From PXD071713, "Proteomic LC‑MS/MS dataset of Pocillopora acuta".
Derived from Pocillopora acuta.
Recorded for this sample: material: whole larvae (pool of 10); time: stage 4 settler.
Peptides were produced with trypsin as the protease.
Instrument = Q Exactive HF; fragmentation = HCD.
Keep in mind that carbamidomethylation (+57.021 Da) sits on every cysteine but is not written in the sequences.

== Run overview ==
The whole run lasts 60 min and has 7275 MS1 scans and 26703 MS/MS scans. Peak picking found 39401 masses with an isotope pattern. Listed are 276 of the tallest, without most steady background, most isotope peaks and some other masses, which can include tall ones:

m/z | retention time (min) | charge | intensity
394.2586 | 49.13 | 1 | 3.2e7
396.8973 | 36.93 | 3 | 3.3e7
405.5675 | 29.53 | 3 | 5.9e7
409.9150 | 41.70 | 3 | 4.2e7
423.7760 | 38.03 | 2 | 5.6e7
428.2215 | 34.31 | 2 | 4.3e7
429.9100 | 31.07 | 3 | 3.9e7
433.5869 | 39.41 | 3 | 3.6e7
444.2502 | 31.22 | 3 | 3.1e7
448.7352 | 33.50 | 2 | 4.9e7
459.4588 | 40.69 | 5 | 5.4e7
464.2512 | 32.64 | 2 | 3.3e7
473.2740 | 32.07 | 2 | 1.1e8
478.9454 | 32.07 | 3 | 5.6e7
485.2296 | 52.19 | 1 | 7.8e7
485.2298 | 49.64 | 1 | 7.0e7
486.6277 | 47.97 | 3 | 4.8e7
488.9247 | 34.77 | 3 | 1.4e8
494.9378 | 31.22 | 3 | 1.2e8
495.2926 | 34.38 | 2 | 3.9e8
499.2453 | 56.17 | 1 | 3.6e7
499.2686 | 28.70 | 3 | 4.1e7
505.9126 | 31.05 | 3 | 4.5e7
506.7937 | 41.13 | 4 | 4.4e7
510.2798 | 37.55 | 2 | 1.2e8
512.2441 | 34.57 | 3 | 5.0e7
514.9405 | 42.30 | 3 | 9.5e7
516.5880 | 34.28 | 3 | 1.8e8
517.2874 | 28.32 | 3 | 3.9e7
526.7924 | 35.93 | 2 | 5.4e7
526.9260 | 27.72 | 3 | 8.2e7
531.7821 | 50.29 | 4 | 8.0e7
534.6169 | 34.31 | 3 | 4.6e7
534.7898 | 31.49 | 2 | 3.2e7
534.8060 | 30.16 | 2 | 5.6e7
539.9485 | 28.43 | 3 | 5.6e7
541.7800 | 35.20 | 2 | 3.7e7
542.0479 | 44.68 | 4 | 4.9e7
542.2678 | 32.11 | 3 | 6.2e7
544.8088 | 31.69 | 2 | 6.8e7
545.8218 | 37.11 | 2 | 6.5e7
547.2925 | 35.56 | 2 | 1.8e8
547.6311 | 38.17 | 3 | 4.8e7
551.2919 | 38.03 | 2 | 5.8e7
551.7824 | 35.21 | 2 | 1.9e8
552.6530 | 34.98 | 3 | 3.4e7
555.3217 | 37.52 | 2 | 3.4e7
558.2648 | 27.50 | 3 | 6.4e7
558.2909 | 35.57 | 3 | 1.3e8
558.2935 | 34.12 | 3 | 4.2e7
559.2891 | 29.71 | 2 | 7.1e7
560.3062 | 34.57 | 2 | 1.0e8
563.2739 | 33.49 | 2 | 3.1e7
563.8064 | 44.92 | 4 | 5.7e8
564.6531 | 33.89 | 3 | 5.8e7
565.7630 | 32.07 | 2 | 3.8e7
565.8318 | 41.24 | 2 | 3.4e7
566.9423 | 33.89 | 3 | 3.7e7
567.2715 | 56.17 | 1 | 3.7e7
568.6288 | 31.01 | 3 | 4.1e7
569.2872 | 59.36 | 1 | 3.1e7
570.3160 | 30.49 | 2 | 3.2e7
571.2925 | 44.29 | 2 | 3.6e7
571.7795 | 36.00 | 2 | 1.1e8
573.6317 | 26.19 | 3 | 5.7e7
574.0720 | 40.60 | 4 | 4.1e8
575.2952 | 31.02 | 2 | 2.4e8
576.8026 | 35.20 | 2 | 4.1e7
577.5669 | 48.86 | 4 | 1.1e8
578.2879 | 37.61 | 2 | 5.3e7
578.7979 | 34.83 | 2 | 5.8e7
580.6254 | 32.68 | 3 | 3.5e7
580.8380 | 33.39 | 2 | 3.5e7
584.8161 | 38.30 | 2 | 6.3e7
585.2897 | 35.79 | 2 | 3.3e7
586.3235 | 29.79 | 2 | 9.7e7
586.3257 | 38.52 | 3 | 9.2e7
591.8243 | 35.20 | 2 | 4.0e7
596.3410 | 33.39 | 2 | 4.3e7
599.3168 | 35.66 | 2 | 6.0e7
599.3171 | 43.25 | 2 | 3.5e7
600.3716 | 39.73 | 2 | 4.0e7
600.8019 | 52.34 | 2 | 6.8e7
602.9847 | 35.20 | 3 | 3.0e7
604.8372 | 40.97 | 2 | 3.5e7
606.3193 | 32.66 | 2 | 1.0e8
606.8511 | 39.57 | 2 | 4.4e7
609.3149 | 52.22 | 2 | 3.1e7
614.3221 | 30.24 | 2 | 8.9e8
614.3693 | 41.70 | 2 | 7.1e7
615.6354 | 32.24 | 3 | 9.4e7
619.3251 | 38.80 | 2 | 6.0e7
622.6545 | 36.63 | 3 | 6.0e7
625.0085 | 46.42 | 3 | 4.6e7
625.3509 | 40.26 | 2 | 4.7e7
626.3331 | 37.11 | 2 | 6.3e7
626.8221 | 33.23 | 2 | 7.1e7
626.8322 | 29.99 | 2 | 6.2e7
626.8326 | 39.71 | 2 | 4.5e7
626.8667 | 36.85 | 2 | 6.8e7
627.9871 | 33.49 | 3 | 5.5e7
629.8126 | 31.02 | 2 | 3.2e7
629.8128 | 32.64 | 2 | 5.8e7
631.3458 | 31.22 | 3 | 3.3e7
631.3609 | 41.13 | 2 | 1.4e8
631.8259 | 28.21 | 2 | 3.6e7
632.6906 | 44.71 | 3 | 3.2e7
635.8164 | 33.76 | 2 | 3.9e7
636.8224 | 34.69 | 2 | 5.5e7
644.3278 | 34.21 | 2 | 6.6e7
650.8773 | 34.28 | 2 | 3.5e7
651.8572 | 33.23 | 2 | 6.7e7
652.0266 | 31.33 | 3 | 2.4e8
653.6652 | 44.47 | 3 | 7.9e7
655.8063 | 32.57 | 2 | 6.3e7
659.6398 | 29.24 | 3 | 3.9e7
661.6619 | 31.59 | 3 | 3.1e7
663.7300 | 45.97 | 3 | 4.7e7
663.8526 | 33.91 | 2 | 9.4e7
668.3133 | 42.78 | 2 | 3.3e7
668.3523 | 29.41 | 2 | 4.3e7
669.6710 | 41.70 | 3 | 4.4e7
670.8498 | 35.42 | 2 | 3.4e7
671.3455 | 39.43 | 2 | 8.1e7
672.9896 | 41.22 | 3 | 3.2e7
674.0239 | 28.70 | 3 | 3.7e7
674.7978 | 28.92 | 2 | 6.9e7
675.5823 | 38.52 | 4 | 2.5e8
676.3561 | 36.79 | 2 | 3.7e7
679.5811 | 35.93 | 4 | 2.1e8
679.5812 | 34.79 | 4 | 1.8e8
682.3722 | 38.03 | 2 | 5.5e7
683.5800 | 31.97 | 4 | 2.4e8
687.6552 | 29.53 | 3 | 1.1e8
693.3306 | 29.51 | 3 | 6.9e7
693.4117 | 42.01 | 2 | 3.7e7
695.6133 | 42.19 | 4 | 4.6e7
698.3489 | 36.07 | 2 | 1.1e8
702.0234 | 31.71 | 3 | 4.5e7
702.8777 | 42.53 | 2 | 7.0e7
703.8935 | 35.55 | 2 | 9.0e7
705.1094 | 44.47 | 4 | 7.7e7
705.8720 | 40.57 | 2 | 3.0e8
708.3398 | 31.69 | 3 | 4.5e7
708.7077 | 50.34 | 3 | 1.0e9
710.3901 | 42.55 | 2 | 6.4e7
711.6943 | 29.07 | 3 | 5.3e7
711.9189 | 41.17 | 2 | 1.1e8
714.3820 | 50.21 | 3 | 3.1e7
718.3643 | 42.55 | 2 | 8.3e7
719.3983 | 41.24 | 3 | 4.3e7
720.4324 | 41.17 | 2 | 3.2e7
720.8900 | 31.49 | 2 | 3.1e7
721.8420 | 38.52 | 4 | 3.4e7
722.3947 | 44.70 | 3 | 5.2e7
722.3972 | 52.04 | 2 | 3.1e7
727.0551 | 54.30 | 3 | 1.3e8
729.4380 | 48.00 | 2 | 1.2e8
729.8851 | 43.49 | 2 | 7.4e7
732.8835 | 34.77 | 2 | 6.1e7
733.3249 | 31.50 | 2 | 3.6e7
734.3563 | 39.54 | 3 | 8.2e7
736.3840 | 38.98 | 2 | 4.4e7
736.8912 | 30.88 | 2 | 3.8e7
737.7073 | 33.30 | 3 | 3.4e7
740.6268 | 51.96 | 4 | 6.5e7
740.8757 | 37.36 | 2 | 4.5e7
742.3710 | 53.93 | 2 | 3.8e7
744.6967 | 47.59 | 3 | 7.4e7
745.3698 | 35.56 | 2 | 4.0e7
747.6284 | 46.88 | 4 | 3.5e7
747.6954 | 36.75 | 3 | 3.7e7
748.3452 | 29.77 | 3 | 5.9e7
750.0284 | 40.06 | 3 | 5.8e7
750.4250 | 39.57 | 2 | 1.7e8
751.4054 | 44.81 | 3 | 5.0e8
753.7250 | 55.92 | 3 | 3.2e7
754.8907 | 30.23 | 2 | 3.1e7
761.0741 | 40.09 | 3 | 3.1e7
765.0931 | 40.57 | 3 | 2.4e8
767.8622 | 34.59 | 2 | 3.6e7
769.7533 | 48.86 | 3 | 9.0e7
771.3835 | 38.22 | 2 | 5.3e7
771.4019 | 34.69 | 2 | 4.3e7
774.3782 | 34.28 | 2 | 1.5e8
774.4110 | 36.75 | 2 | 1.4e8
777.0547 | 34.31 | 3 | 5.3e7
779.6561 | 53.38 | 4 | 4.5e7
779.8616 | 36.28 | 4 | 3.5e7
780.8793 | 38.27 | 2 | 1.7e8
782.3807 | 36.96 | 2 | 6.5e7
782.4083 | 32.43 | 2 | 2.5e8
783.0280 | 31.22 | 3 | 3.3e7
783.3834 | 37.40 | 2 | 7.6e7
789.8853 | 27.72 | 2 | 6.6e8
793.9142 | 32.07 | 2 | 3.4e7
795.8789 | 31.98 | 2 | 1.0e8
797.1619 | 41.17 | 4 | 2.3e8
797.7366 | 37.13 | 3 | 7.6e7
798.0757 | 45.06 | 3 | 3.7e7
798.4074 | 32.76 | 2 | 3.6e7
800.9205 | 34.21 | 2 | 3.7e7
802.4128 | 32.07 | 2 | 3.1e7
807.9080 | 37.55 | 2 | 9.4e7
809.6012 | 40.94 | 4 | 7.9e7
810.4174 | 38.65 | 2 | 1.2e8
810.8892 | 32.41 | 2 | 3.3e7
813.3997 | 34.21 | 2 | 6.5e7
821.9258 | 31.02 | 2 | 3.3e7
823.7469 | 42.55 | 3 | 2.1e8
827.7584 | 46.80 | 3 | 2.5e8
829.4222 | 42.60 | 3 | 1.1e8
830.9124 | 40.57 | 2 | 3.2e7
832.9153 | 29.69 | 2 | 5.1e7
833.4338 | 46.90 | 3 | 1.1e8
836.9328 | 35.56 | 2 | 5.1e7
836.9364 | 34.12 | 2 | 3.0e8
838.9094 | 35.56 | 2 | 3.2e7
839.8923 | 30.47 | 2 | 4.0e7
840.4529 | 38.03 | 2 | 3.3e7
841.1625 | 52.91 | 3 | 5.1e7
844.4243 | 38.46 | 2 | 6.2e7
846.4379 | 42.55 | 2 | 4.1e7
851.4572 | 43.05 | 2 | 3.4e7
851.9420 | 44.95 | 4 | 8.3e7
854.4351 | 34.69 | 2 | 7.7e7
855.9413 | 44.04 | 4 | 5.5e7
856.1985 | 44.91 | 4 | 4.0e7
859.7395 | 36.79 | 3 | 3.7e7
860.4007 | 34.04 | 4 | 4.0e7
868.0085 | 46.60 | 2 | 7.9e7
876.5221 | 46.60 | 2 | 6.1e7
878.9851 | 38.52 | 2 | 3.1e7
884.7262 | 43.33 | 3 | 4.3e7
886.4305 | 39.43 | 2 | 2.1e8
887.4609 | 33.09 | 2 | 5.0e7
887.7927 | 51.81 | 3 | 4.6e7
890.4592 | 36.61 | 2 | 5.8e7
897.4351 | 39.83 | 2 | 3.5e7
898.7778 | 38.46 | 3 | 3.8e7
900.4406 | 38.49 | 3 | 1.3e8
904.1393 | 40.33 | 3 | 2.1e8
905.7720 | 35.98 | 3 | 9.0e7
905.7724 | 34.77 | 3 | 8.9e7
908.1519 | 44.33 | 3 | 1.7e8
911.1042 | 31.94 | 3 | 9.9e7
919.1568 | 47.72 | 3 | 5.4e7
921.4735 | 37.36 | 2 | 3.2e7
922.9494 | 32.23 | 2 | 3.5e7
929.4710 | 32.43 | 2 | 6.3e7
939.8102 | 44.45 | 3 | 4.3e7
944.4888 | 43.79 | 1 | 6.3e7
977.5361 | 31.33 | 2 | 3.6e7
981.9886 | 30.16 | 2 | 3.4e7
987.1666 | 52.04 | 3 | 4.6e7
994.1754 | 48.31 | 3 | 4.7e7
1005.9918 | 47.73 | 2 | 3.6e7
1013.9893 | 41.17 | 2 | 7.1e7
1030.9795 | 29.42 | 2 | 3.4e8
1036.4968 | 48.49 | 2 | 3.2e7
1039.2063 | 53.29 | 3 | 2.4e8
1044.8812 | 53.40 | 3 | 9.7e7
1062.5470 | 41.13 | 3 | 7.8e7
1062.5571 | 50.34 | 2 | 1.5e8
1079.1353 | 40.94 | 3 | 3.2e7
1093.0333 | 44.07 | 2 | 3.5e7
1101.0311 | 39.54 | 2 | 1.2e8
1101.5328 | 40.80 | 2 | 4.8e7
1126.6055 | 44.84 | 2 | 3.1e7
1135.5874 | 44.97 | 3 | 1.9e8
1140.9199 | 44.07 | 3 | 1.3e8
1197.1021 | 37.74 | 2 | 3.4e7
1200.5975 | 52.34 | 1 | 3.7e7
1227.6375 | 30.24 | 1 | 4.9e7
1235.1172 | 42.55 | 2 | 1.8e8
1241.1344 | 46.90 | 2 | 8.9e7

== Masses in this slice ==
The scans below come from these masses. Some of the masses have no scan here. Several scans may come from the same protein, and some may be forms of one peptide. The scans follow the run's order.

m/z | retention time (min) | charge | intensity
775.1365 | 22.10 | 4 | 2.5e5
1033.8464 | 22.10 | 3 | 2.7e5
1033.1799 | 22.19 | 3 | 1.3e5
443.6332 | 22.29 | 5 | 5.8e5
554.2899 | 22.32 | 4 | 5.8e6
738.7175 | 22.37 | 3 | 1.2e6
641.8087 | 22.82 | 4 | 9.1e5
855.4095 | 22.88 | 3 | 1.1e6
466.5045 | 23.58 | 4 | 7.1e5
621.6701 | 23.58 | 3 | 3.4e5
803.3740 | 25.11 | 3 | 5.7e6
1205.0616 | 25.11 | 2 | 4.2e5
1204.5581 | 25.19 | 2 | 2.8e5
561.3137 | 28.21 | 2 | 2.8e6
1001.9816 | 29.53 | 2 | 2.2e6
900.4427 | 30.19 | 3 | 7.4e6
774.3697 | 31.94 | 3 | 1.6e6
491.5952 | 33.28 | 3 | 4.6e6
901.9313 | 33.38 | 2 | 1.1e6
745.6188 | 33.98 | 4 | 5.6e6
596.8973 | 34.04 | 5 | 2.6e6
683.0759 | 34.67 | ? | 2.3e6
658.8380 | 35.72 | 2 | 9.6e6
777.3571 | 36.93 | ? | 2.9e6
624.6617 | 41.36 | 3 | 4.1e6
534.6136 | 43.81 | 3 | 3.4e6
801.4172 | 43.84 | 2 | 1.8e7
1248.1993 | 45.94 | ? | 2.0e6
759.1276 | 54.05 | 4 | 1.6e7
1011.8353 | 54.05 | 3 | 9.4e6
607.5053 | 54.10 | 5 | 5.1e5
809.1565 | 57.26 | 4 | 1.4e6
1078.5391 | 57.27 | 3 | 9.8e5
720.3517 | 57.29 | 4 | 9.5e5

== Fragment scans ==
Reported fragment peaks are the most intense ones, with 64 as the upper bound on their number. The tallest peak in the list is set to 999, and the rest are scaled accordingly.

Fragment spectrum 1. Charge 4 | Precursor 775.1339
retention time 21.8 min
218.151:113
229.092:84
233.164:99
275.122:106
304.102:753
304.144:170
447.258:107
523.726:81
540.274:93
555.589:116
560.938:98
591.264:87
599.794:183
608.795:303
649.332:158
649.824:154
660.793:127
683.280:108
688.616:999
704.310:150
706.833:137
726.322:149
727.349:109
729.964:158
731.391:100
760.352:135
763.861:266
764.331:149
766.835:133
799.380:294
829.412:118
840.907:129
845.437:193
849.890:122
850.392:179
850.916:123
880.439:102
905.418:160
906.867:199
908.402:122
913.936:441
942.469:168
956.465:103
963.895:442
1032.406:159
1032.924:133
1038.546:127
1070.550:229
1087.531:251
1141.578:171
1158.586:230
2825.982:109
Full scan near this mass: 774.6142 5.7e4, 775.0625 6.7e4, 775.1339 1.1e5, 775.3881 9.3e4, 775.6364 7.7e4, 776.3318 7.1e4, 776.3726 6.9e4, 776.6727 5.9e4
Sequence: KQAEQERQEAVDNATQLANQNNGLTQAK
Reliability: strong
Other contenders: nothing close
Source protein: Myosin motor domain-containing protein (pdam_00004233, A0A3M6UH47, Pocillopora damicornis)
Marked peaks:
218.151,y2
447.258,y4
599.794,b10 2+
649.332,b11 2+
706.833,b12 2+
731.391,y7
763.861,b13 2+
799.380,b14 2+
840.907,b15-H2O 2+
845.437,y8
849.890,b15 2+
850.392,b15 2+ iso1
905.418,b16-NH3 2+
913.936,b16 2+
956.465,y9-NH3
1087.531,y10
1141.578,y11-NH3
1158.586,y11

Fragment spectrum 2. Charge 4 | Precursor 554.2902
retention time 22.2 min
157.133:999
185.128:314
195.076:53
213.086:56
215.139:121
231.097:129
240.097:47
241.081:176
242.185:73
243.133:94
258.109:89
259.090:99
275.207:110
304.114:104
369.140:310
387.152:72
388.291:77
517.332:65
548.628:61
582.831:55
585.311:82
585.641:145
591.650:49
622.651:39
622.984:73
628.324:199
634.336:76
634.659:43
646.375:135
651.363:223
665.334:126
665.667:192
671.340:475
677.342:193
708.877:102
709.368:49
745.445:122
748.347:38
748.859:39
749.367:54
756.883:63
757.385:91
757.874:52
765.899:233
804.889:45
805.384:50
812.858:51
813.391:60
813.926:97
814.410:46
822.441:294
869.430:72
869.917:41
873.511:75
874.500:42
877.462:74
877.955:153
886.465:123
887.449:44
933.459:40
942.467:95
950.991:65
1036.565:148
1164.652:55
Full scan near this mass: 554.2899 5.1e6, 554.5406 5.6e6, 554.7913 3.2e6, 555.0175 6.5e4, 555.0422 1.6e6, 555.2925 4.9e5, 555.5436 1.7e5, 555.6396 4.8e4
Sequence: ALEEQLNDHKYQVEELKK
Reliability: very strong
Other contenders: nothing close
Source protein: Myosin motor domain-containing protein (pdam_00004233, A0A3M6UH47, Pocillopora damicornis)
Marked peaks:
157.133,a2
185.128,b2
215.139,internal-LE-CO
231.097,internal-EE-CO
240.097,internal-EQ-H2O
241.081,internal-EE-H2O
242.185,internal-LK
243.133,internal-LE
258.109,internal-EQ
259.090,internal-EE
275.207,y2
369.140,internal-EEQ-H2O
387.152,internal-EEQ
388.291,y3
517.332,y4
548.628,y13 3+
582.831,y9 2+
634.336,y15 3+
646.375,y5
651.363,y10 2+
677.342,y16 3+
708.877,y11 2+
745.445,y6
757.385,y12-NH3 2+
765.899,y12 2+
813.926,y13-NH3 2+
822.441,y13 2+
873.511,y7
877.462,y14-H2O 2+
877.955,y14-NH3 2+
886.465,y14 2+
950.991,y15 2+
1036.565,y8
1164.652,y9

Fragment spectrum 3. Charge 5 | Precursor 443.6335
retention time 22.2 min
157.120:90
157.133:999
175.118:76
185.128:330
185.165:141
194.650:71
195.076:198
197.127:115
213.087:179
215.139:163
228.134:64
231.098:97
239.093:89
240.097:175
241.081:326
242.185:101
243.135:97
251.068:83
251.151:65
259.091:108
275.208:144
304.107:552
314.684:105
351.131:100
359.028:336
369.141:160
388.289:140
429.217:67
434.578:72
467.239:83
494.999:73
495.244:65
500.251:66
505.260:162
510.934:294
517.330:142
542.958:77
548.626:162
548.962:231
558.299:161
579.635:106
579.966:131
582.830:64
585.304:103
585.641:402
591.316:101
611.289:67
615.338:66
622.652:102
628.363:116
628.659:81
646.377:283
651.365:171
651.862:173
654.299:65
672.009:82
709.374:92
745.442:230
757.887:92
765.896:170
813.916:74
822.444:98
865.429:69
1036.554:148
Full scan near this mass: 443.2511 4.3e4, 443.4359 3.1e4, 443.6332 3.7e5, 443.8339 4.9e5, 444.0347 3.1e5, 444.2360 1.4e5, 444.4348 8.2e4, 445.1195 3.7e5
The same neutral mass as scan 2, at another charge and at about the same time. The peaks in common include that scan's y5, y6, y8, y9 2+, y10 2+, y12 2+, y13 2+ and y13 3+.
Sequence: ALEEQLNDHKYQVEELKK
Reliability: very strong
Other contenders: nothing close
Source protein: Myosin motor domain-containing protein (pdam_00004233, A0A3M6UH47, Pocillopora damicornis)
Marked peaks:
157.133,a2
185.128,b2
194.650,y3 2+
275.208,y2
314.684,y5-H2O 2+
388.289,y3
434.578,y10 3+
510.934,y12 3+
517.330,y4
548.626,y13 3+
548.962,y13 3+ iso1
582.830,y9 2+
591.316,y14 3+
628.363,y5-H2O
646.377,y5
651.365,y10 2+
651.862,y10 2+ iso1
745.442,y6
765.896,y12 2+
813.916,y13-NH3 2+
822.444,y13 2+
1036.554,y8

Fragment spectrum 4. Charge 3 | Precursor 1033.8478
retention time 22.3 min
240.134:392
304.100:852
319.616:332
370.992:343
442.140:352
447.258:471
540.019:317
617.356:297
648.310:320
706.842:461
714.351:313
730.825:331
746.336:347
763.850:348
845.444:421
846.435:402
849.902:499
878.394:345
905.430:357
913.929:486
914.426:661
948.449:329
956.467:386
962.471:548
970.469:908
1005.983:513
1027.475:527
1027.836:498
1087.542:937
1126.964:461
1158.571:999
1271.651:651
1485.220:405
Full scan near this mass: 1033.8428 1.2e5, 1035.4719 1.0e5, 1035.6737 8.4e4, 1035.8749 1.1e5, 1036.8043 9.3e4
Sequence: KQAEQERQEAVDNATQLANQNNGLTQAK via the M+2 peak
Reliability: strong
Other contenders: nothing close
Source protein: Myosin motor domain-containing protein (pdam_00004233, A0A3M6UH47, Pocillopora damicornis)
Marked peaks:
240.134,b2-NH3
447.258,y4
617.356,y6
706.842,b12 2+
714.351,b6
763.850,b13 2+
845.444,y8
849.902,b15 2+
905.430,b16-NH3 2+
913.929,b16 2+
914.426,b16 2+ iso1
956.467,y9-NH3
970.469,b17 2+
1005.983,b18 2+
1087.542,y10
1158.571,y11
1271.651,y12
1485.220,y27 2+

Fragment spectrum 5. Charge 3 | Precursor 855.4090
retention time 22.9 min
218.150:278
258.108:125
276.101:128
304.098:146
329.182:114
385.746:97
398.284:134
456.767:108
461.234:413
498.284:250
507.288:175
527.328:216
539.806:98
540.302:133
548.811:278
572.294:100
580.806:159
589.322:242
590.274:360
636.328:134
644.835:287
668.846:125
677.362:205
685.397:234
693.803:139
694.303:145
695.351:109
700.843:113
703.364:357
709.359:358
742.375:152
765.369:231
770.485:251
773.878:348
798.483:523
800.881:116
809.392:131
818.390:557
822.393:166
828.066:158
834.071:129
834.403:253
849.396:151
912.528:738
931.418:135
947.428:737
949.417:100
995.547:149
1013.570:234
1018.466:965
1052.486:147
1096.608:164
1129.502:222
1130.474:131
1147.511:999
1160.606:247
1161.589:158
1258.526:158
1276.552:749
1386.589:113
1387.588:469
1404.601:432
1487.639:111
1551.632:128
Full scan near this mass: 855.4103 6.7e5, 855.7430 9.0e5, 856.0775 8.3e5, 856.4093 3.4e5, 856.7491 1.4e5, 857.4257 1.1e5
Sequence: RKLEGTINTM[+15.9949]QEEAEDLENEAK
Reliability: very strong
Other contenders: nothing close
Source protein: Myosin motor domain-containing protein (pdam_00004233, A0A3M6UH47, Pocillopora damicornis)
Marked peaks:
218.150,y2
258.108,internal-QE
276.101,internal-M[+15.9949]Q
329.182,y3-H2O
398.284,b3
456.767,b8 2+
461.234,y4
498.284,b9-H2O 2+
507.288,b9 2+
527.328,b4
572.294,b10-NH3 2+
580.806,b10 2+
590.274,y5
636.328,b11-NH3 2+
644.835,b11 2+
685.397,b6
693.803,y12-H2O 2+
694.303,y12-NH3 2+
700.843,b12-NH3 2+
703.364,y6
709.359,b12 2+
765.369,b13-NH3 2+
770.485,a7
773.878,b13 2+
798.483,b7
800.881,b14-NH3 2+
809.392,b14 2+
818.390,y7
834.071,precursor-CH4SO 3+
834.403,precursor-CH4SO 3+ iso1
849.396,precursor-H2O 3+
912.528,b8
931.418,b16 2+
947.428,y8
995.547,b9-H2O
1013.570,b9
1018.466,y9
1052.486,b18 2+
1096.608,b10-CH4SO
1129.502,y10-H2O
1130.474,y10-NH3
1147.511,y10
1160.606,b10
1258.526,y11-H2O
1276.552,y11
1386.589,y12-H2O
1387.588,y12-NH3
1404.601,y12
1487.639,y13-CH4SO
1551.632,y13

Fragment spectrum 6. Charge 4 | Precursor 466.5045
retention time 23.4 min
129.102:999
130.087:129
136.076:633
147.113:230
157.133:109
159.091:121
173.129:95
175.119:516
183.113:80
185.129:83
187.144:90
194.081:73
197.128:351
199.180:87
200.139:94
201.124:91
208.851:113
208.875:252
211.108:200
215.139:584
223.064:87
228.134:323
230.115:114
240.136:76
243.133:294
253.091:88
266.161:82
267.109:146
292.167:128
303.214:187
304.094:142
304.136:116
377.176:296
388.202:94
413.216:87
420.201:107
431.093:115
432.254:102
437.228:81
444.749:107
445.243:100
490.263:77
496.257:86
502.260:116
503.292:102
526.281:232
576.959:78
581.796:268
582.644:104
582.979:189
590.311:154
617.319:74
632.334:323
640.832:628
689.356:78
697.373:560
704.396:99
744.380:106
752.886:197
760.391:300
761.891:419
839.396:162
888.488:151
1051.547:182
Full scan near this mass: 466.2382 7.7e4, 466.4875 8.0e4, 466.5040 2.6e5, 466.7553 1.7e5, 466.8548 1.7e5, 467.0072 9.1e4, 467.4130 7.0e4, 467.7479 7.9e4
Sequence: VQLELTQYKQEAEKR
Reliability: very strong
Other contenders: nothing close
Source protein: Myosin motor domain-containing protein (pdam_00004233, A0A3M6UH47, Pocillopora damicornis)
Marked peaks:
136.076,Imm-Y
175.119,y1
187.144,internal-LT-CO
197.128,internal-LT-H2O
200.139,a2
211.108,b2-NH3
215.139,internal-LT
228.134,b2
230.115,internal-TQ
243.133,internal-LE
292.167,internal-YK
303.214,y2
432.254,y3
444.749,y7 2+
503.292,y4
526.281,y8 2+
581.796,y9-NH3 2+
590.311,y9 2+
632.334,y5
640.832,y10 2+
697.373,y11 2+
752.886,y12-H2O 2+
760.391,y6
761.891,y12 2+
888.488,y7
1051.547,y8

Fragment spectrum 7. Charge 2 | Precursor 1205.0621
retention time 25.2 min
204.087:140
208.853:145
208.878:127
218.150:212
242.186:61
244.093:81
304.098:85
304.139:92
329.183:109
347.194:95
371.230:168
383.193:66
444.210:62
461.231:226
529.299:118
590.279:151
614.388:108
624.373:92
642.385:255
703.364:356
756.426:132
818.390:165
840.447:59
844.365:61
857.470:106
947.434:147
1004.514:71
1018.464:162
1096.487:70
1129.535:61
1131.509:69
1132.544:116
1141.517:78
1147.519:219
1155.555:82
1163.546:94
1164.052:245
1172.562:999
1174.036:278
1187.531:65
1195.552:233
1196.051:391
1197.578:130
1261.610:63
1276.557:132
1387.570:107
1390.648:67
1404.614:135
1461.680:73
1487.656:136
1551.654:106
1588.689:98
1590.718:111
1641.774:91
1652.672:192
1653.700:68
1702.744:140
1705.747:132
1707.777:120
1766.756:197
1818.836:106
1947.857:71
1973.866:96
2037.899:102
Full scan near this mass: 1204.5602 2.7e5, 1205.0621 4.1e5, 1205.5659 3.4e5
Sequence: KLEGTINTM[+15.9949]QEEAEDLENEAK via the M+1 peak
Reliability: very strong
Other contenders: nothing close
Source protein: Myosin motor domain-containing protein (pdam_00004233, A0A3M6UH47, Pocillopora damicornis)
Marked peaks:
218.150,y2
242.186,b2
244.093,internal-EN
329.183,y3-H2O
347.194,y3
371.230,b3
444.210,y4-NH3
461.231,y4
529.299,b5
590.279,y5
614.388,a6
624.373,b6-H2O
642.385,b6
703.364,y6
756.426,b7
818.390,y7
840.447,b8-NH3
844.365,b15-H2O 2+
857.470,b8
947.434,y8
1004.514,b9
1018.464,y9
1131.509,b20 2+
1132.544,b10
1147.519,y10
1172.562,precursor-CH4SO 2+
1195.552,precursor-H2O 2+
1196.051,precursor-NH3 2+
1261.610,b11
1276.557,y11
1387.570,y12-NH3
1390.648,b12
1404.614,y12
1461.680,b13
1487.656,y13-CH4SO
1551.654,y13
1588.689,y14-CH4SO
1590.718,b14
1652.672,y14
1702.744,y15-CH4SO
1705.747,b15
1766.756,y15
1818.836,b16
1947.857,b17
2037.899,y18

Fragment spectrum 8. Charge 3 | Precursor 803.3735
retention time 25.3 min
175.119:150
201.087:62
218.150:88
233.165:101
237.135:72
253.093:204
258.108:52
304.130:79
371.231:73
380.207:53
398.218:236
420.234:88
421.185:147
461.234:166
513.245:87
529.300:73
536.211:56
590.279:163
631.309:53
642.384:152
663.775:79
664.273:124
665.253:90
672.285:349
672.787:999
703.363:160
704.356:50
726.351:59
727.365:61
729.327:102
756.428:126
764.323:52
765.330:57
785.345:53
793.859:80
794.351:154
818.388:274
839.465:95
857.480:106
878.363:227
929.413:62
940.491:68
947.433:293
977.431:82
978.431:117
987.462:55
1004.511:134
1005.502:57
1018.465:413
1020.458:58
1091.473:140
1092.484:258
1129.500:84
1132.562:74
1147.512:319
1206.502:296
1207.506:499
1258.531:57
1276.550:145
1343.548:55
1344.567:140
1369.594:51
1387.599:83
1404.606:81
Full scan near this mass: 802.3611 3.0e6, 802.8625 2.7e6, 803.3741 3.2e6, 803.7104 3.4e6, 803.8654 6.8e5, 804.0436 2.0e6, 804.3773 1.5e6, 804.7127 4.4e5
Relative to scan 5, the neutral mass is about 156.11 Da lighter. Recurring here: that scan's y5, y6, y7, y8, y9, y10, y11 and y12. Shifted by that mass: that scan's b4 to 371.231 (b3 here), b6 to 529.300 (b5 here), b7 to 642.384 (b6 here), b8 to 756.428 (b7 here), b9 to 857.480 (b8 here).
Sequence: KLEGTINTM[+15.9949]QEEAEDLENEAK
Reliability: very strong
Other contenders: nothing close
Source protein: Myosin motor domain-containing protein (pdam_00004233, A0A3M6UH47, Pocillopora damicornis)
Marked peaks:
218.150,y2
371.231,b3
420.234,b8-H2O 2+
461.234,y4
529.300,b5
590.279,y5
631.309,b11 2+
642.384,b6
703.363,y6
756.428,b7
818.388,y7
839.465,b8-H2O
857.480,b8
929.413,y8-H2O
947.433,y8
1004.511,b9
1018.465,y9
1129.500,y10-H2O
1132.562,b10
1147.512,y10
1258.531,y11-H2O
1276.550,y11
1387.599,y12-NH3
1404.606,y12

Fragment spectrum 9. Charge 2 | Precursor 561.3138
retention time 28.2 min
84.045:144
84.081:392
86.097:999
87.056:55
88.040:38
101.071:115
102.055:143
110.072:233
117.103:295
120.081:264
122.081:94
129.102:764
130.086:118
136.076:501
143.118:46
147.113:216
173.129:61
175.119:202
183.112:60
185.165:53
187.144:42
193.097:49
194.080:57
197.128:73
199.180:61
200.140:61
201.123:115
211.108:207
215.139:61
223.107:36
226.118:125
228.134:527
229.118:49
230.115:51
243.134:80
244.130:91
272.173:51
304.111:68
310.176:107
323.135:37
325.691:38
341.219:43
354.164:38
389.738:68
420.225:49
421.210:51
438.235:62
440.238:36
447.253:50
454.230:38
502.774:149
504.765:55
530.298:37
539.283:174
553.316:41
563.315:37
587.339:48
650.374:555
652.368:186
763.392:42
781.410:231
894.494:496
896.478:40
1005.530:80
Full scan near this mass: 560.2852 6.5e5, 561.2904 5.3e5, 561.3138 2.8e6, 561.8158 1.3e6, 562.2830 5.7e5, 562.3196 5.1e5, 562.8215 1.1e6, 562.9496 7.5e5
Against scan 6, the neutral mass is about 741.38 Da lighter. Recurring here: scan 6's b2. Moved by the same mass: scan 6's y7 to 147.113 (y1 here), y8 to 310.176 (y2 here).
Sequence: VQLELTQYK
Reliability: very strong
Other contenders: nothing close
Source protein: Myosin motor domain-containing protein (pdam_00004233, A0A3M6UH47, Pocillopora damicornis)
Marked peaks:
84.045,Imm-E-H2O
84.081,Imm-K-NH3
86.097,Imm-L/I
101.071,Imm-Q
102.055,Imm-E
129.102,y1-H2O
130.086,y1-NH3
136.076,Imm-Y
147.113,y1
187.144,internal-LT-CO
197.128,internal-LT-H2O
200.140,a2
211.108,b2-NH3
215.139,internal-LT
228.134,b2
230.115,internal-TQ
243.134,internal-LE
310.176,y2
341.219,b3
420.225,y3-H2O
421.210,y3-NH3
438.235,y3
502.774,y8-H2O 2+
539.283,y4
652.368,y5
763.392,y6-H2O
781.410,y6
894.494,y7
1005.530,y8-NH3

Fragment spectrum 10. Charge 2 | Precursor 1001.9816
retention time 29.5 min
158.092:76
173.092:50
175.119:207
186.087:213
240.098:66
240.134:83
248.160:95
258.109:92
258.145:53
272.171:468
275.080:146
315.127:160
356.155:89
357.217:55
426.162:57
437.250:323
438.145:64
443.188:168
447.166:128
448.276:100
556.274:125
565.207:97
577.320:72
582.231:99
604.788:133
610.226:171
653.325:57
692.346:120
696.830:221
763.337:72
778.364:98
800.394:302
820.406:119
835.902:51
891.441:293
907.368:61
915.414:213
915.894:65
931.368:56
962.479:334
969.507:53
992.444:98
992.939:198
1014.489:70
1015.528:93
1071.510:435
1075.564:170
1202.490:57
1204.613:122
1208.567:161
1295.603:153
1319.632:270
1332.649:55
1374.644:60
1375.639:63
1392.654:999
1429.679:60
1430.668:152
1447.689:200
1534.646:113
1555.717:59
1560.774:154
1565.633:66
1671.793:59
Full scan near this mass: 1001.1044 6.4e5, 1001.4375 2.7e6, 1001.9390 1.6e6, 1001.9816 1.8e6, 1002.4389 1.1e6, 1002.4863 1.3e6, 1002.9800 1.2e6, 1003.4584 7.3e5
Sequence: NAEQLQDELAAQDESITK
Reliability: very strong
Other contenders: nothing close
Source protein: Myosin motor domain-containing protein (pdam_00004233, A0A3M6UH47, Pocillopora damicornis)
Marked peaks:
158.092,a2
186.087,b2
248.160,y2
315.127,b3
426.162,b4-NH3
443.188,b4
448.276,y4
556.274,b5
577.320,y5
692.346,y6
820.406,y7
891.441,y8
962.479,y9
1075.564,y10
1204.613,y11
1319.632,y12
1429.679,y13-H2O
1430.668,y13-NH3
1447.689,y13
1560.774,y14
1671.793,y15-NH3

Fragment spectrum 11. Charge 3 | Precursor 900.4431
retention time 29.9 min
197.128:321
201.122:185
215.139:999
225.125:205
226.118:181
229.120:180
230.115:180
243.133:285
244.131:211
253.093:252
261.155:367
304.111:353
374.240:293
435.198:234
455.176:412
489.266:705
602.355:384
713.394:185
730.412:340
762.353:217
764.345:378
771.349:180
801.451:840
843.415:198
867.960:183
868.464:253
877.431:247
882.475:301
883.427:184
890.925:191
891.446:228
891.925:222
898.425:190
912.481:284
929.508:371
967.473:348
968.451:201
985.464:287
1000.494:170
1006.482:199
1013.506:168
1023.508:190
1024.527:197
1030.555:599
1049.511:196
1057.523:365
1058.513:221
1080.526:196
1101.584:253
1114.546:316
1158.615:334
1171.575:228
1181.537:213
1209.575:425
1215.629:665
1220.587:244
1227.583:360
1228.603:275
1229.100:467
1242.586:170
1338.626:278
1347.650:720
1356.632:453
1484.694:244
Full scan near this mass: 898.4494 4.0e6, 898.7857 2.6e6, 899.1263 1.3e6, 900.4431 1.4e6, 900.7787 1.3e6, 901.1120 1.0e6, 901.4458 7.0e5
Sequence: ELDDLNERLEEQGGATQAQIDLNK
Reliability: very strong
Other contenders: nothing close
Source protein: Myosin motor domain-containing protein (pdam_00004233, A0A3M6UH47, Pocillopora damicornis)
Marked peaks:
201.122,internal-LD-CO
215.139,a2
225.125,b2-H2O
229.120,internal-LD
230.115,internal-TQ
243.133,b2
244.131,y2-NH3
261.155,y2
374.240,y3
455.176,b4-H2O
489.266,y4
602.355,y5
713.394,y6-NH3
730.412,y6
762.353,b13-H2O 2+
771.349,b13 2+
801.451,y7
912.481,y8-NH3
929.508,y8
985.464,b8
1000.494,y18 2+
1013.506,y9-NH3
1030.555,y9
1057.523,y19 2+
1080.526,b9-H2O
1101.584,y10
1158.615,y11
1171.575,y21 2+
1209.575,b10-H2O
1215.629,y12
1220.587,y22-NH3 2+
1227.583,b10
1229.100,y22 2+
1338.626,b11-H2O
1356.632,b11
1484.694,b12

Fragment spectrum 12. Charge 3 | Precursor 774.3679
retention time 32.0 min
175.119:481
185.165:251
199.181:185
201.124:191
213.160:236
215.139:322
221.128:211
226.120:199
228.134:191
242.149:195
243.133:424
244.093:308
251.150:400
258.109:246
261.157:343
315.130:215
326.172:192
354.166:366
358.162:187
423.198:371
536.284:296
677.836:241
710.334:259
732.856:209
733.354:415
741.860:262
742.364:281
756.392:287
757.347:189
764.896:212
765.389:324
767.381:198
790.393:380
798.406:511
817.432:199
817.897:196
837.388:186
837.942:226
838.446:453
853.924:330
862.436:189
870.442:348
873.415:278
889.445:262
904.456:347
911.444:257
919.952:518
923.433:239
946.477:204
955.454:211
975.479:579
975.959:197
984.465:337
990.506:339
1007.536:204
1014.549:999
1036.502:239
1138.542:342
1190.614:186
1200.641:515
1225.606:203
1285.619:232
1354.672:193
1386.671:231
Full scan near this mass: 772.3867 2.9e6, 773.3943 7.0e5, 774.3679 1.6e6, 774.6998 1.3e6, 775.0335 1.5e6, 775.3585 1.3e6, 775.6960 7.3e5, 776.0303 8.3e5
Sequence: [-17.0265]-QELEDQLQEEEDKVNHLNK
Reliability: strong
Other contenders: nothing close
Source protein: Myosin motor domain-containing protein (pdam_00004233, A0A3M6UH47, Pocillopora damicornis)
Marked peaks:
261.157,y2
326.172,a3
354.166,b3
358.162,internal-LED
677.836,y11 2+
732.856,y12-H2O 2+
733.354,y12-NH3 2+
741.860,y12 2+
742.364,y12 2+ iso1
798.406,y13 2+
853.924,y14-NH3 2+
862.436,y14 2+
911.444,y15-NH3 2+
919.952,y15 2+
975.479,y16-H2O 2+
975.959,y16-NH3 2+
984.465,y16 2+
1225.606,y10
1354.672,y11

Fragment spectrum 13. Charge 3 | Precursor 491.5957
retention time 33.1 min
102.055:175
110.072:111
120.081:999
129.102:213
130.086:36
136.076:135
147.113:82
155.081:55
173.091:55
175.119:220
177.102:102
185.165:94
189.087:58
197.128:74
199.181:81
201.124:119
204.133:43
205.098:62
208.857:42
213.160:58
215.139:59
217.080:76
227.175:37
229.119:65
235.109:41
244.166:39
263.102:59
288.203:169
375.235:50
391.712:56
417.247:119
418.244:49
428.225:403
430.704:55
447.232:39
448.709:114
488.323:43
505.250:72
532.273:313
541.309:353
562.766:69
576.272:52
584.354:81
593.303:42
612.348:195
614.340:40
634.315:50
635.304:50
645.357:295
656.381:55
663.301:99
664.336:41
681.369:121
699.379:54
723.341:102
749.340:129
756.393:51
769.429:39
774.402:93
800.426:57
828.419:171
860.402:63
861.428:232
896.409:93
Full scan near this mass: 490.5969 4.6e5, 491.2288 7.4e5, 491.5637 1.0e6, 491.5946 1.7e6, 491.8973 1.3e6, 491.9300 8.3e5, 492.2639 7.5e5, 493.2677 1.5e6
Sequence: RVGDIASELDELR
Reliability: very strong
Other contenders: nothing close
Source protein: Myosin motor domain-containing protein (pdam_00004233, A0A3M6UH47, Pocillopora damicornis)
Marked peaks:
102.055,Imm-E
120.081,b2-NH3 2+
175.119,y1
189.087,internal-SE-CO
201.124,internal-DI-CO
217.080,internal-SE
229.119,internal-DI
288.203,y2
417.247,y3
428.225,b4
532.273,y4
541.309,b5
584.354,a6
612.348,b6
645.357,y5
681.369,b7-H2O
699.379,b7
756.393,y6-H2O
774.402,y6
800.426,a8
828.419,b8
861.428,y7

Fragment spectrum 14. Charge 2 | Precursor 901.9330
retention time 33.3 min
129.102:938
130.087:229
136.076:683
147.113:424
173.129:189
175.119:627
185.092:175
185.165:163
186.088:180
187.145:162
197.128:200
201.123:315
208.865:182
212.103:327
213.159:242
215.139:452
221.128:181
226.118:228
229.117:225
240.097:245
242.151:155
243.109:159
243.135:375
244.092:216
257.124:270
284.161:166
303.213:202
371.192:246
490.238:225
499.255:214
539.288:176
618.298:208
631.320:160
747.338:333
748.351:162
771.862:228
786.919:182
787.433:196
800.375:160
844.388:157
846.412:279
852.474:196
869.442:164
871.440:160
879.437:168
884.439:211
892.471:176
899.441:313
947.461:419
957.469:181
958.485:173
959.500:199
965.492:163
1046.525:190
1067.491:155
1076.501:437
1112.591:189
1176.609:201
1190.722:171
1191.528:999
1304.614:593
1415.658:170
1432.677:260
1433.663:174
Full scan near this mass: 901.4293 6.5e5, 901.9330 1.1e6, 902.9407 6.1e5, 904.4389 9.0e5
Sequence: LEQQIDETVEQWER
Reliability: very strong
Other contenders: nothing close
Source protein: Myosin motor domain-containing protein (pdam_00004233, A0A3M6UH47, Pocillopora damicornis)
Marked peaks:
175.119,y1
215.139,a2
243.135,b2
371.192,b3
490.238,y3
499.255,b4
618.298,y4
747.338,y5
771.862,y12-H2O 2+
846.412,y6
947.461,y7
957.469,b8
1076.501,y8
1191.528,y9
1304.614,y10
1415.658,y11-NH3
1432.677,y11

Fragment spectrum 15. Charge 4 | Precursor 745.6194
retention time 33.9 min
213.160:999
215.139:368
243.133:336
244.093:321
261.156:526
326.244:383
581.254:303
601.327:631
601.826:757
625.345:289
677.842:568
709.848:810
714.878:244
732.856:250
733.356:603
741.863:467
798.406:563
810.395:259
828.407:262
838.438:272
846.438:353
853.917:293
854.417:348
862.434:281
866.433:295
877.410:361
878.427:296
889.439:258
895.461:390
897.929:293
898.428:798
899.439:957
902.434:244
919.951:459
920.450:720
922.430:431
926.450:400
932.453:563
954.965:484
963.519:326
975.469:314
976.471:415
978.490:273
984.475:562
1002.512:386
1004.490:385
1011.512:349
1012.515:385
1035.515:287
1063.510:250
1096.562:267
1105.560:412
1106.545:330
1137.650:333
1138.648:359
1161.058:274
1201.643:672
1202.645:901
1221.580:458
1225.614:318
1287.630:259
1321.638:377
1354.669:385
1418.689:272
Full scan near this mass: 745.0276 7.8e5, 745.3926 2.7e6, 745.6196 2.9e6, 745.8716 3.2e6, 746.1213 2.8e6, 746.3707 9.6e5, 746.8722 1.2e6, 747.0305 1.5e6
Relative to scan 12, the neutral mass is about 658.37 Da heavier. Shared peaks include scan 12's y10, y11, y11 2+, y12 2+, y13 2+, y14 2+, y15 2+ and y16 2+. Shifted by that mass: that scan's b3 to 1012.515 (b9 here).
Sequence: ALEEAKQELEDQLQEEEDKVNHLNK
Reliability: very strong
Other contenders: nothing close
Source protein: Myosin motor domain-containing protein (pdam_00004233, A0A3M6UH47, Pocillopora damicornis)
Marked peaks:
261.156,y2
625.345,y5
677.842,y11 2+
732.856,y12-H2O 2+
733.356,y12-NH3 2+
741.863,y12 2+
798.406,y13 2+
853.917,y14-NH3 2+
854.417,y14-NH3 2+ iso1
862.434,y14 2+
889.439,y22 3+
899.439,b8
919.951,y15 2+
920.450,y15 2+ iso1
932.453,y23 3+
975.469,y16-H2O 2+
984.475,y16 2+
1012.515,b9
1096.562,y9
1161.058,y19-NH3 2+
1225.614,y10
1354.669,y11

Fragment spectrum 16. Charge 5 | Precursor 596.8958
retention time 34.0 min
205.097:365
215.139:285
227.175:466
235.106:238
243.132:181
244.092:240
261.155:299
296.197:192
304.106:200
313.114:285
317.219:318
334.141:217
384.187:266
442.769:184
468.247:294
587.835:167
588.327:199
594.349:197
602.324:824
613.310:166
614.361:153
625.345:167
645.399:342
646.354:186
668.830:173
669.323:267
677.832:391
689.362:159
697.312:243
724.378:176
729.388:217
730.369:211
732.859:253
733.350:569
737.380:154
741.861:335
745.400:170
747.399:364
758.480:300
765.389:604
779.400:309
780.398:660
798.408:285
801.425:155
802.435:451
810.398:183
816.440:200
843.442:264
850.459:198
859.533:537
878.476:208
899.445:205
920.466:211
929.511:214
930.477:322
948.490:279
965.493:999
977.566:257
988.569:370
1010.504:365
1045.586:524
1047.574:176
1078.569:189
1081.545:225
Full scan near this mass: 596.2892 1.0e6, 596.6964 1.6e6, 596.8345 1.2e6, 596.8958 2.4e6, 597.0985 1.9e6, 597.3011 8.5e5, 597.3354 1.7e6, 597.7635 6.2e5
Sequence: ALEEAKQELEDQLQEEEDKVNHLNK via the M+1 peak
Reliability: strong
Other contenders: nothing close
Source protein: Myosin motor domain-containing protein (pdam_00004233, A0A3M6UH47, Pocillopora damicornis)
Marked peaks:
261.155,y2
613.310,y10 2+
625.345,y5
668.830,y11-H2O 2+
669.323,y11-NH3 2+
677.832,y11 2+
732.859,y12-H2O 2+
733.350,y12-NH3 2+
741.861,y12 2+
798.408,y13 2+
899.445,b8
1078.569,y9-H2O

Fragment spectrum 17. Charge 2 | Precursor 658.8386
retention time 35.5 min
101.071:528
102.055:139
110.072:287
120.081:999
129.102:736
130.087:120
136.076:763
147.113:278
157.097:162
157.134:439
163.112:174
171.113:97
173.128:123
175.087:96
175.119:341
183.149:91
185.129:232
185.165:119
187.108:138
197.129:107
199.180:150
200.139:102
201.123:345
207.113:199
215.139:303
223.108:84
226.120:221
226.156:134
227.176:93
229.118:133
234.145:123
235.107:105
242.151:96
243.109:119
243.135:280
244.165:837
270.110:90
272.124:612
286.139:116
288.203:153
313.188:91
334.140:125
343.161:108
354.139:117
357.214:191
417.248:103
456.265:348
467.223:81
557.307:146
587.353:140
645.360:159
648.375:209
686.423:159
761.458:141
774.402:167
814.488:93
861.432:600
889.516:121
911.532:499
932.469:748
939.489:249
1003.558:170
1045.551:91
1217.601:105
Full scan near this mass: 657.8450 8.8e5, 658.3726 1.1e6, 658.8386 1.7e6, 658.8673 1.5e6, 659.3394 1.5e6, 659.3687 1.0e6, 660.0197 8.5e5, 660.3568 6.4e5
Compared with scan 13, this peptide measures about 156.10 Da lighter. The peaks in common include that scan's y1, y2, y3, y5, y6 and y7. Shifted by that mass: scan 13's b4 to 272.124 (b3 here).
Sequence: VGDIASELDELR
Reliability: very strong
Other contenders: nothing close
Source protein: Myosin motor domain-containing protein (pdam_00004233, A0A3M6UH47, Pocillopora damicornis)
Marked peaks:
102.055,Imm-E
129.102,a2
157.097,b2
175.119,y1
272.124,b3
286.139,internal-GDI
288.203,y2
417.248,y3
645.360,y5
774.402,y6
861.432,y7
932.469,y8
1045.551,y9
1217.601,y11

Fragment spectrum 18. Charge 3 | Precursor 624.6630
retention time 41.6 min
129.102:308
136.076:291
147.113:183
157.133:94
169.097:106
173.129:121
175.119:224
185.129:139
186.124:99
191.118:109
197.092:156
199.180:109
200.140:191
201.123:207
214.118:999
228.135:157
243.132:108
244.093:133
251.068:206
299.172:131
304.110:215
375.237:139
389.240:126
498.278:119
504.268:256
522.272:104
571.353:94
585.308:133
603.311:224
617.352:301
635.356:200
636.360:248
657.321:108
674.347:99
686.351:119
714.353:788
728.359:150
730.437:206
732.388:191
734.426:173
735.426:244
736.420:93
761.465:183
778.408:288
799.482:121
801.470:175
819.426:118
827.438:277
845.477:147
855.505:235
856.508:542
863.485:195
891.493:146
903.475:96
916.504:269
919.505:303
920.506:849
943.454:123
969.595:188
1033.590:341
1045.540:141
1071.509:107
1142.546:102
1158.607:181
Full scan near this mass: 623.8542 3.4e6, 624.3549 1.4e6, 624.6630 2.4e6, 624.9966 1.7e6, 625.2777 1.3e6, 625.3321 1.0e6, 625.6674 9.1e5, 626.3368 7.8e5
Sequence: NRLNSELEDALIDLEK
Reliability: very strong
Other contenders: nothing close
Source protein: Myosin motor domain-containing protein (pdam_00004233, A0A3M6UH47, Pocillopora damicornis)
Marked peaks:
129.102,y1-H2O
147.113,y1
389.240,y3
498.278,b4
504.268,y4
585.308,b5
617.352,y5
714.353,b6
730.437,y6
801.470,y7
827.438,b7
916.504,y8
1045.540,y9
1071.509,b9
1142.546,b10
Probable second peptide in the scan: VNIGQVIM[+15.9949]SLR [z=2] - y1 175.119, b2 214.118, y3 375.237, y4 522.272, y5 635.356, y6 734.426, y8 919.505

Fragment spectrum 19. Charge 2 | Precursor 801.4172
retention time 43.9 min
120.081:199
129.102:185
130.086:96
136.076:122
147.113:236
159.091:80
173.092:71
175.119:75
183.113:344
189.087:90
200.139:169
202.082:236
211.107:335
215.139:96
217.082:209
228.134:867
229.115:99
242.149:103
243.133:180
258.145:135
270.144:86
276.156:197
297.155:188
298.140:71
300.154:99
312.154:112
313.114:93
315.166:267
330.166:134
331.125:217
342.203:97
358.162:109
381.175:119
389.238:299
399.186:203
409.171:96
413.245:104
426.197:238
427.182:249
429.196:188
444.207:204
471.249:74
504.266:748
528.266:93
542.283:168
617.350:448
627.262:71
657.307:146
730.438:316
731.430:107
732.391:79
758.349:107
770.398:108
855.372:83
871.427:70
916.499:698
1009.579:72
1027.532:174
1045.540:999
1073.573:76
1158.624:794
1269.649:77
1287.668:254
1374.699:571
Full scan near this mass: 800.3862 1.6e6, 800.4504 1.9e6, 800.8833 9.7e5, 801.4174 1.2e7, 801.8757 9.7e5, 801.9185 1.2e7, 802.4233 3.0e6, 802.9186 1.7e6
Against scan 18, this peptide measures about 270.15 Da lighter. Recurring here: scan 18's y1, y3, y4, y5, y6, y8 and y9. Moved by the same mass: scan 18's b4 to 228.134 (b2 here), b5 to 315.166 (b3 here), b6 to 444.207 (b4 here).
Sequence: LNSELEDALIDLEK
Reliability: very strong
Other contenders: nothing close
Source protein: Myosin motor domain-containing protein (pdam_00004233, A0A3M6UH47, Pocillopora damicornis)
Marked peaks:
129.102,y1-H2O
130.086,y1-NH3
147.113,y1
189.087,internal-SE-CO
200.139,a2
202.082,internal-NS
211.107,b2-NH3
215.139,internal-EL-CO
217.082,internal-SE
228.134,b2
243.133,internal-EL
258.145,y2-H2O
276.156,y2
297.155,b3-H2O
298.140,b3-NH3
300.154,internal-DAL
312.154,internal-SEL-H2O
313.114,internal-NSE-H2O
315.166,b3
330.166,internal-SEL
331.125,internal-NSE
342.203,internal-LID
358.162,internal-LED
389.238,y3
426.197,b4-H2O
427.182,b4-NH3
429.196,internal-LEDA
444.207,b4
504.266,y4
617.350,y5
730.438,y6
855.372,b8-NH3
916.499,y8
1027.532,y9-H2O
1045.540,y9
1158.624,y10
1269.649,y11-H2O
1287.668,y11
1374.699,y12

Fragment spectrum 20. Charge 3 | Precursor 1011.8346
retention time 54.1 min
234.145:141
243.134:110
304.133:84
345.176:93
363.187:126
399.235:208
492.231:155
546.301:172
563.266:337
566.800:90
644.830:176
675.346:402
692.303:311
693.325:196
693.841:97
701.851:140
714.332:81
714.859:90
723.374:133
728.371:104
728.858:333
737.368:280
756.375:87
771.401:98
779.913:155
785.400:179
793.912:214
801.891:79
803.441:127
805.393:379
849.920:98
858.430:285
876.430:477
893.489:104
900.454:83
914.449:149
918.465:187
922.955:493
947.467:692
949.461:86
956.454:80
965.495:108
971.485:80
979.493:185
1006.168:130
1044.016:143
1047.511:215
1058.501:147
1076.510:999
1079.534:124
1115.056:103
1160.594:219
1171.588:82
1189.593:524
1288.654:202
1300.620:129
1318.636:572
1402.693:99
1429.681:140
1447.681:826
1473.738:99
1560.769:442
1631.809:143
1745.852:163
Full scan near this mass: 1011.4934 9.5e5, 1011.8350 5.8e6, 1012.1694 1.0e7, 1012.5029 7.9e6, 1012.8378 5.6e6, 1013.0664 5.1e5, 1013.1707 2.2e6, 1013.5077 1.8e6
Sequence: RLEFEKDELQNALEEIEAALEAEESK
Reliability: very strong
Other contenders: nothing close
Source protein: Myosin motor domain-containing protein (pdam_00004233, A0A3M6UH47, Pocillopora damicornis)
Marked peaks:
234.145,y2
243.134,internal-LE
345.176,y3-H2O
363.187,y3
399.235,b3
492.231,y4
546.301,b4
563.266,y5
644.830,b10 2+
675.346,b5
692.303,y6
701.851,b11 2+
728.371,b12-H2O 2+
728.858,b12-NH3 2+
737.368,b12 2+
785.400,b13-NH3 2+
793.912,b13 2+
803.441,b6
805.393,y7
849.920,b14-NH3 2+
858.430,b14 2+
876.430,y8
900.454,b7-H2O
914.449,b15-NH3 2+
918.465,b7
922.955,b15 2+
947.467,y9
979.493,b16 2+
1044.016,b17 2+
1047.511,b8
1076.510,y10
1079.534,b18 2+
1115.056,b19 2+
1160.594,b9
1171.588,b20 2+
1189.593,y11
1288.654,b10
1300.620,y12-H2O
1318.636,y12
1402.693,b11
1447.681,y13
1473.738,b12
1560.769,y14
1631.809,y15
1745.852,y16

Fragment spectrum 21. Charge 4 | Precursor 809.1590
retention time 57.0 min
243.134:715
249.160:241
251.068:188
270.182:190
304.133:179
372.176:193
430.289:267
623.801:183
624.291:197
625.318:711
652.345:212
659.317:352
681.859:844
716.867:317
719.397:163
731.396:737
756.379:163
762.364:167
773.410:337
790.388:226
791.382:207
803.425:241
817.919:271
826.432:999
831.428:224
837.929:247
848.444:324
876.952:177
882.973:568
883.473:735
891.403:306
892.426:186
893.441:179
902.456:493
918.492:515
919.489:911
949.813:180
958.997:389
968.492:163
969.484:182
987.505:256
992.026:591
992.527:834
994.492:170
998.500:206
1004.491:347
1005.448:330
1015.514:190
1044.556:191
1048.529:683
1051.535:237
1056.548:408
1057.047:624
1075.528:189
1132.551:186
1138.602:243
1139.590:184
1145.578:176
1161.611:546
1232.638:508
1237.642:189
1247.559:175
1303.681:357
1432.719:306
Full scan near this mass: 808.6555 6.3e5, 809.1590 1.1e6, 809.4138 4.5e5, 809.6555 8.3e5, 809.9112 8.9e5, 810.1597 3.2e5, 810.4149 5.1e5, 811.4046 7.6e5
Sequence: LEFEKDELQNALEEIEAALEAEESKVTR
Reliability: very strong
Other contenders: nothing close
Source protein: Myosin motor domain-containing protein (pdam_00004233, A0A3M6UH47, Pocillopora damicornis)
Marked peaks:
243.134,b2
372.176,internal-LEE
623.801,b10 2+
652.345,y12 2+
659.317,b11 2+
716.867,y13 2+
719.397,y6
762.364,b6
773.410,y14 2+
831.428,y7-NH3
837.929,y15 2+
848.444,y7
891.403,b7
893.441,y16-H2O 2+
902.456,y16 2+
919.489,y8
958.997,y17 2+
1004.491,b8
1048.529,y9
1051.535,y19 2+
1132.551,b9
1161.611,y10
1232.638,y11
1303.681,y12
1432.719,y13

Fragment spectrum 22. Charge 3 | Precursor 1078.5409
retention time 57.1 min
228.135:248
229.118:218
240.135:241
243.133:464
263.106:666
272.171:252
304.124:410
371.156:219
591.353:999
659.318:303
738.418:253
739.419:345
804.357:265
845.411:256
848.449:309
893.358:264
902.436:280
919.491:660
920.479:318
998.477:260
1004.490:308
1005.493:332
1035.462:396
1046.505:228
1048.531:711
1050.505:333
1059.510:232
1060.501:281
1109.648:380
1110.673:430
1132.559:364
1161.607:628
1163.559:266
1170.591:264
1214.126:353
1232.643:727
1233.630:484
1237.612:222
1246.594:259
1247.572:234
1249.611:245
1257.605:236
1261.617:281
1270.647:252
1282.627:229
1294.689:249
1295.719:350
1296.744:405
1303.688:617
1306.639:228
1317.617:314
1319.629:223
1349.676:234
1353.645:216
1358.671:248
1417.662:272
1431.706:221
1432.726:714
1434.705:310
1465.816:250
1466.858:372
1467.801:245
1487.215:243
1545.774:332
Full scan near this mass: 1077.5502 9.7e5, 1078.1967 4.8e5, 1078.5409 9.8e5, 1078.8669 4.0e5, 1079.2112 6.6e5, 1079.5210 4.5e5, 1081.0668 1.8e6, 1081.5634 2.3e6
Same neutral mass as scan 21, in a different charge state and at about the same time. The peaks in common include scan 21's y7, y8, y9, y10, y11, y12, y13 and y16 2+.
Sequence: LEFEKDELQNALEEIEAALEAEESKVTR
Reliability: strong
Other contenders: nothing close
Source protein: Myosin motor domain-containing protein (pdam_00004233, A0A3M6UH47, Pocillopora damicornis)
Marked peaks:
243.133,b2
659.318,b11 2+
848.449,y7
902.436,y16 2+
919.491,y8
1004.490,b8
1005.493,b8 iso1
1048.531,y9
1132.559,b9
1161.607,y10
1232.643,y11
1246.594,b10
1249.611,b22-NH3 2+
1303.688,y12
1317.617,b11
1349.676,y24-NH3 2+
1432.726,y13
1487.215,y26-H2O 2+

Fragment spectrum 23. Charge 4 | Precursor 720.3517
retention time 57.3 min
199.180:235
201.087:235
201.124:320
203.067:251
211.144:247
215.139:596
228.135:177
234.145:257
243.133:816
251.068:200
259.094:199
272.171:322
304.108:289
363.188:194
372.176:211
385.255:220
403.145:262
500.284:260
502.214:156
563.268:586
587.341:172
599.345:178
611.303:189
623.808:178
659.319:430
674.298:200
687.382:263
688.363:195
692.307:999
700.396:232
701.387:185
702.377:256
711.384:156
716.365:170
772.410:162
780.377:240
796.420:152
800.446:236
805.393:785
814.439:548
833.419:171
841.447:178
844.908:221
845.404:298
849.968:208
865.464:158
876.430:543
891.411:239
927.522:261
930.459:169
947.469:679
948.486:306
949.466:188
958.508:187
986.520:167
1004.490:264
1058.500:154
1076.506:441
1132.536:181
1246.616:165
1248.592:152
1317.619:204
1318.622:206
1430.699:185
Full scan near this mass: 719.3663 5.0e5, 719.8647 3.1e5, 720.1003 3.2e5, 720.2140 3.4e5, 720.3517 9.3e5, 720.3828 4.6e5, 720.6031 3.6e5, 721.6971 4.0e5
Sequence: LEFEKDELQNALEEIEAALEAEESK via the M+1 peak
Reliability: very strong
Other contenders: nothing close
Source protein: Myosin motor domain-containing protein (pdam_00004233, A0A3M6UH47, Pocillopora damicornis)
Marked peaks:
201.087,internal-EA
215.139,a2
234.145,y2
243.133,b2
259.094,internal-EE
363.188,y3
372.176,internal-LEE
502.214,internal-EKDE
563.268,y5
623.808,b10 2+
659.319,b11 2+
674.298,y6-H2O
692.307,y6
780.377,b13 2+
805.393,y7
844.908,b14 2+
845.404,b14 2+ iso1
876.430,y8
891.411,b7
947.469,y9
1004.490,b8
1058.500,y19 2+
1076.506,y10
1132.536,b9
1246.616,b10
1317.619,b11
1318.622,y12
1430.699,b12

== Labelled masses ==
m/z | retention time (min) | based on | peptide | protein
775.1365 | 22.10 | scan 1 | KQAEQERQEAVDNATQLANQNNGLTQAK | Myosin motor domain-containing protein (A0A3M6UH47)
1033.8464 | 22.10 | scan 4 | KQAEQERQEAVDNATQLANQNNGLTQAK via the M+2 peak | Myosin motor domain-containing protein (A0A3M6UH47)
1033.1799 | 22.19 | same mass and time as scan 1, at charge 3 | KQAEQERQEAVDNATQLANQNNGLTQAK | Myosin motor domain-containing protein (A0A3M6UH47)
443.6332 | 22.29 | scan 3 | ALEEQLNDHKYQVEELKK | Myosin motor domain-containing protein (A0A3M6UH47)
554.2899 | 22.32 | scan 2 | ALEEQLNDHKYQVEELKK | Myosin motor domain-containing protein (A0A3M6UH47)
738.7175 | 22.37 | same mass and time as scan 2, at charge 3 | ALEEQLNDHKYQVEELKK | Myosin motor domain-containing protein (A0A3M6UH47)
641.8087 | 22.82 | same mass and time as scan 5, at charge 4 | RKLEGTINTM[+15.9949]QEEAEDLENEAK | Myosin motor domain-containing protein (A0A3M6UH47)
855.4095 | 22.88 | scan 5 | RKLEGTINTM[+15.9949]QEEAEDLENEAK | Myosin motor domain-containing protein (A0A3M6UH47)
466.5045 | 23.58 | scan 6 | VQLELTQYKQEAEKR | Myosin motor domain-containing protein (A0A3M6UH47)
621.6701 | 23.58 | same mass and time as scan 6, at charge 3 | VQLELTQYKQEAEKR | Myosin motor domain-containing protein (A0A3M6UH47)
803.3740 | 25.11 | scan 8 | KLEGTINTM[+15.9949]QEEAEDLENEAK | Myosin motor domain-containing protein (A0A3M6UH47)
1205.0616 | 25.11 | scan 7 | KLEGTINTM[+15.9949]QEEAEDLENEAK via the M+1 peak | Myosin motor domain-containing protein (A0A3M6UH47)
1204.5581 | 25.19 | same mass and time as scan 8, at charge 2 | KLEGTINTM[+15.9949]QEEAEDLENEAK | Myosin motor domain-containing protein (A0A3M6UH47)
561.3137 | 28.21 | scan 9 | VQLELTQYK | Myosin motor domain-containing protein (A0A3M6UH47)
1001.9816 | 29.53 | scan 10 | NAEQLQDELAAQDESITK | Myosin motor domain-containing protein (A0A3M6UH47)
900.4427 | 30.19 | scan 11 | ELDDLNERLEEQGGATQAQIDLNK | Myosin motor domain-containing protein (A0A3M6UH47)
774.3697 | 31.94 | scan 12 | [-17.0265]-QELEDQLQEEEDKVNHLNK | Myosin motor domain-containing protein (A0A3M6UH47)
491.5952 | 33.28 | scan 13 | RVGDIASELDELR | Myosin motor domain-containing protein (A0A3M6UH47)
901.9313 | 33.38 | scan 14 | LEQQIDETVEQWER | Myosin motor domain-containing protein (A0A3M6UH47)
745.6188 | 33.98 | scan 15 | ALEEAKQELEDQLQEEEDKVNHLNK | Myosin motor domain-containing protein (A0A3M6UH47)
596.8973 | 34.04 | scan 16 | ALEEAKQELEDQLQEEEDKVNHLNK via the M+1 peak | Myosin motor domain-containing protein (A0A3M6UH47)
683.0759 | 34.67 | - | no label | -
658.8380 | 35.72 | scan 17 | VGDIASELDELR | Myosin motor domain-containing protein (A0A3M6UH47)
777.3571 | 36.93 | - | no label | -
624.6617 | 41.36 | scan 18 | NRLNSELEDALIDLEK | Myosin motor domain-containing protein (A0A3M6UH47)
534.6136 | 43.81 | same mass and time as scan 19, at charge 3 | LNSELEDALIDLEK | Myosin motor domain-containing protein (A0A3M6UH47)
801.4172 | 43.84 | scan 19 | LNSELEDALIDLEK | Myosin motor domain-containing protein (A0A3M6UH47)
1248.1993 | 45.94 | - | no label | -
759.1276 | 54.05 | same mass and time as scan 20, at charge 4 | RLEFEKDELQNALEEIEAALEAEESK | Myosin motor domain-containing protein (A0A3M6UH47)
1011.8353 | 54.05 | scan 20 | RLEFEKDELQNALEEIEAALEAEESK | Myosin motor domain-containing protein (A0A3M6UH47)
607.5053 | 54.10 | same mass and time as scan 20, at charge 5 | RLEFEKDELQNALEEIEAALEAEESK | Myosin motor domain-containing protein (A0A3M6UH47)
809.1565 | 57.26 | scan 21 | LEFEKDELQNALEEIEAALEAEESKVTR | Myosin motor domain-containing protein (A0A3M6UH47)
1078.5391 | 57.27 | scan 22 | LEFEKDELQNALEEIEAALEAEESKVTR | Myosin motor domain-containing protein (A0A3M6UH47)
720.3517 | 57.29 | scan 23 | LEFEKDELQNALEEIEAALEAEESK via the M+1 peak | Myosin motor domain-containing protein (A0A3M6UH47)

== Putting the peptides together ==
- Scans 1, 2, 3, 4, 5, 6, 7, 8, 9, 10, 11, 12, 13, 14, 15, 16, 17, 18, 19, 20, 21, 22 and 23: 18 peptides of Myosin motor domain-containing protein (pdam_00004233, A0A3M6UH47, Pocillopora damicornis). These scans cover residues 960-977, 984-1008, 1013-1026, 1128-1151, 1237-1254, 1405-1420, 1518-1561, 1663-1675 and 1686-1735 of its 1980 residues.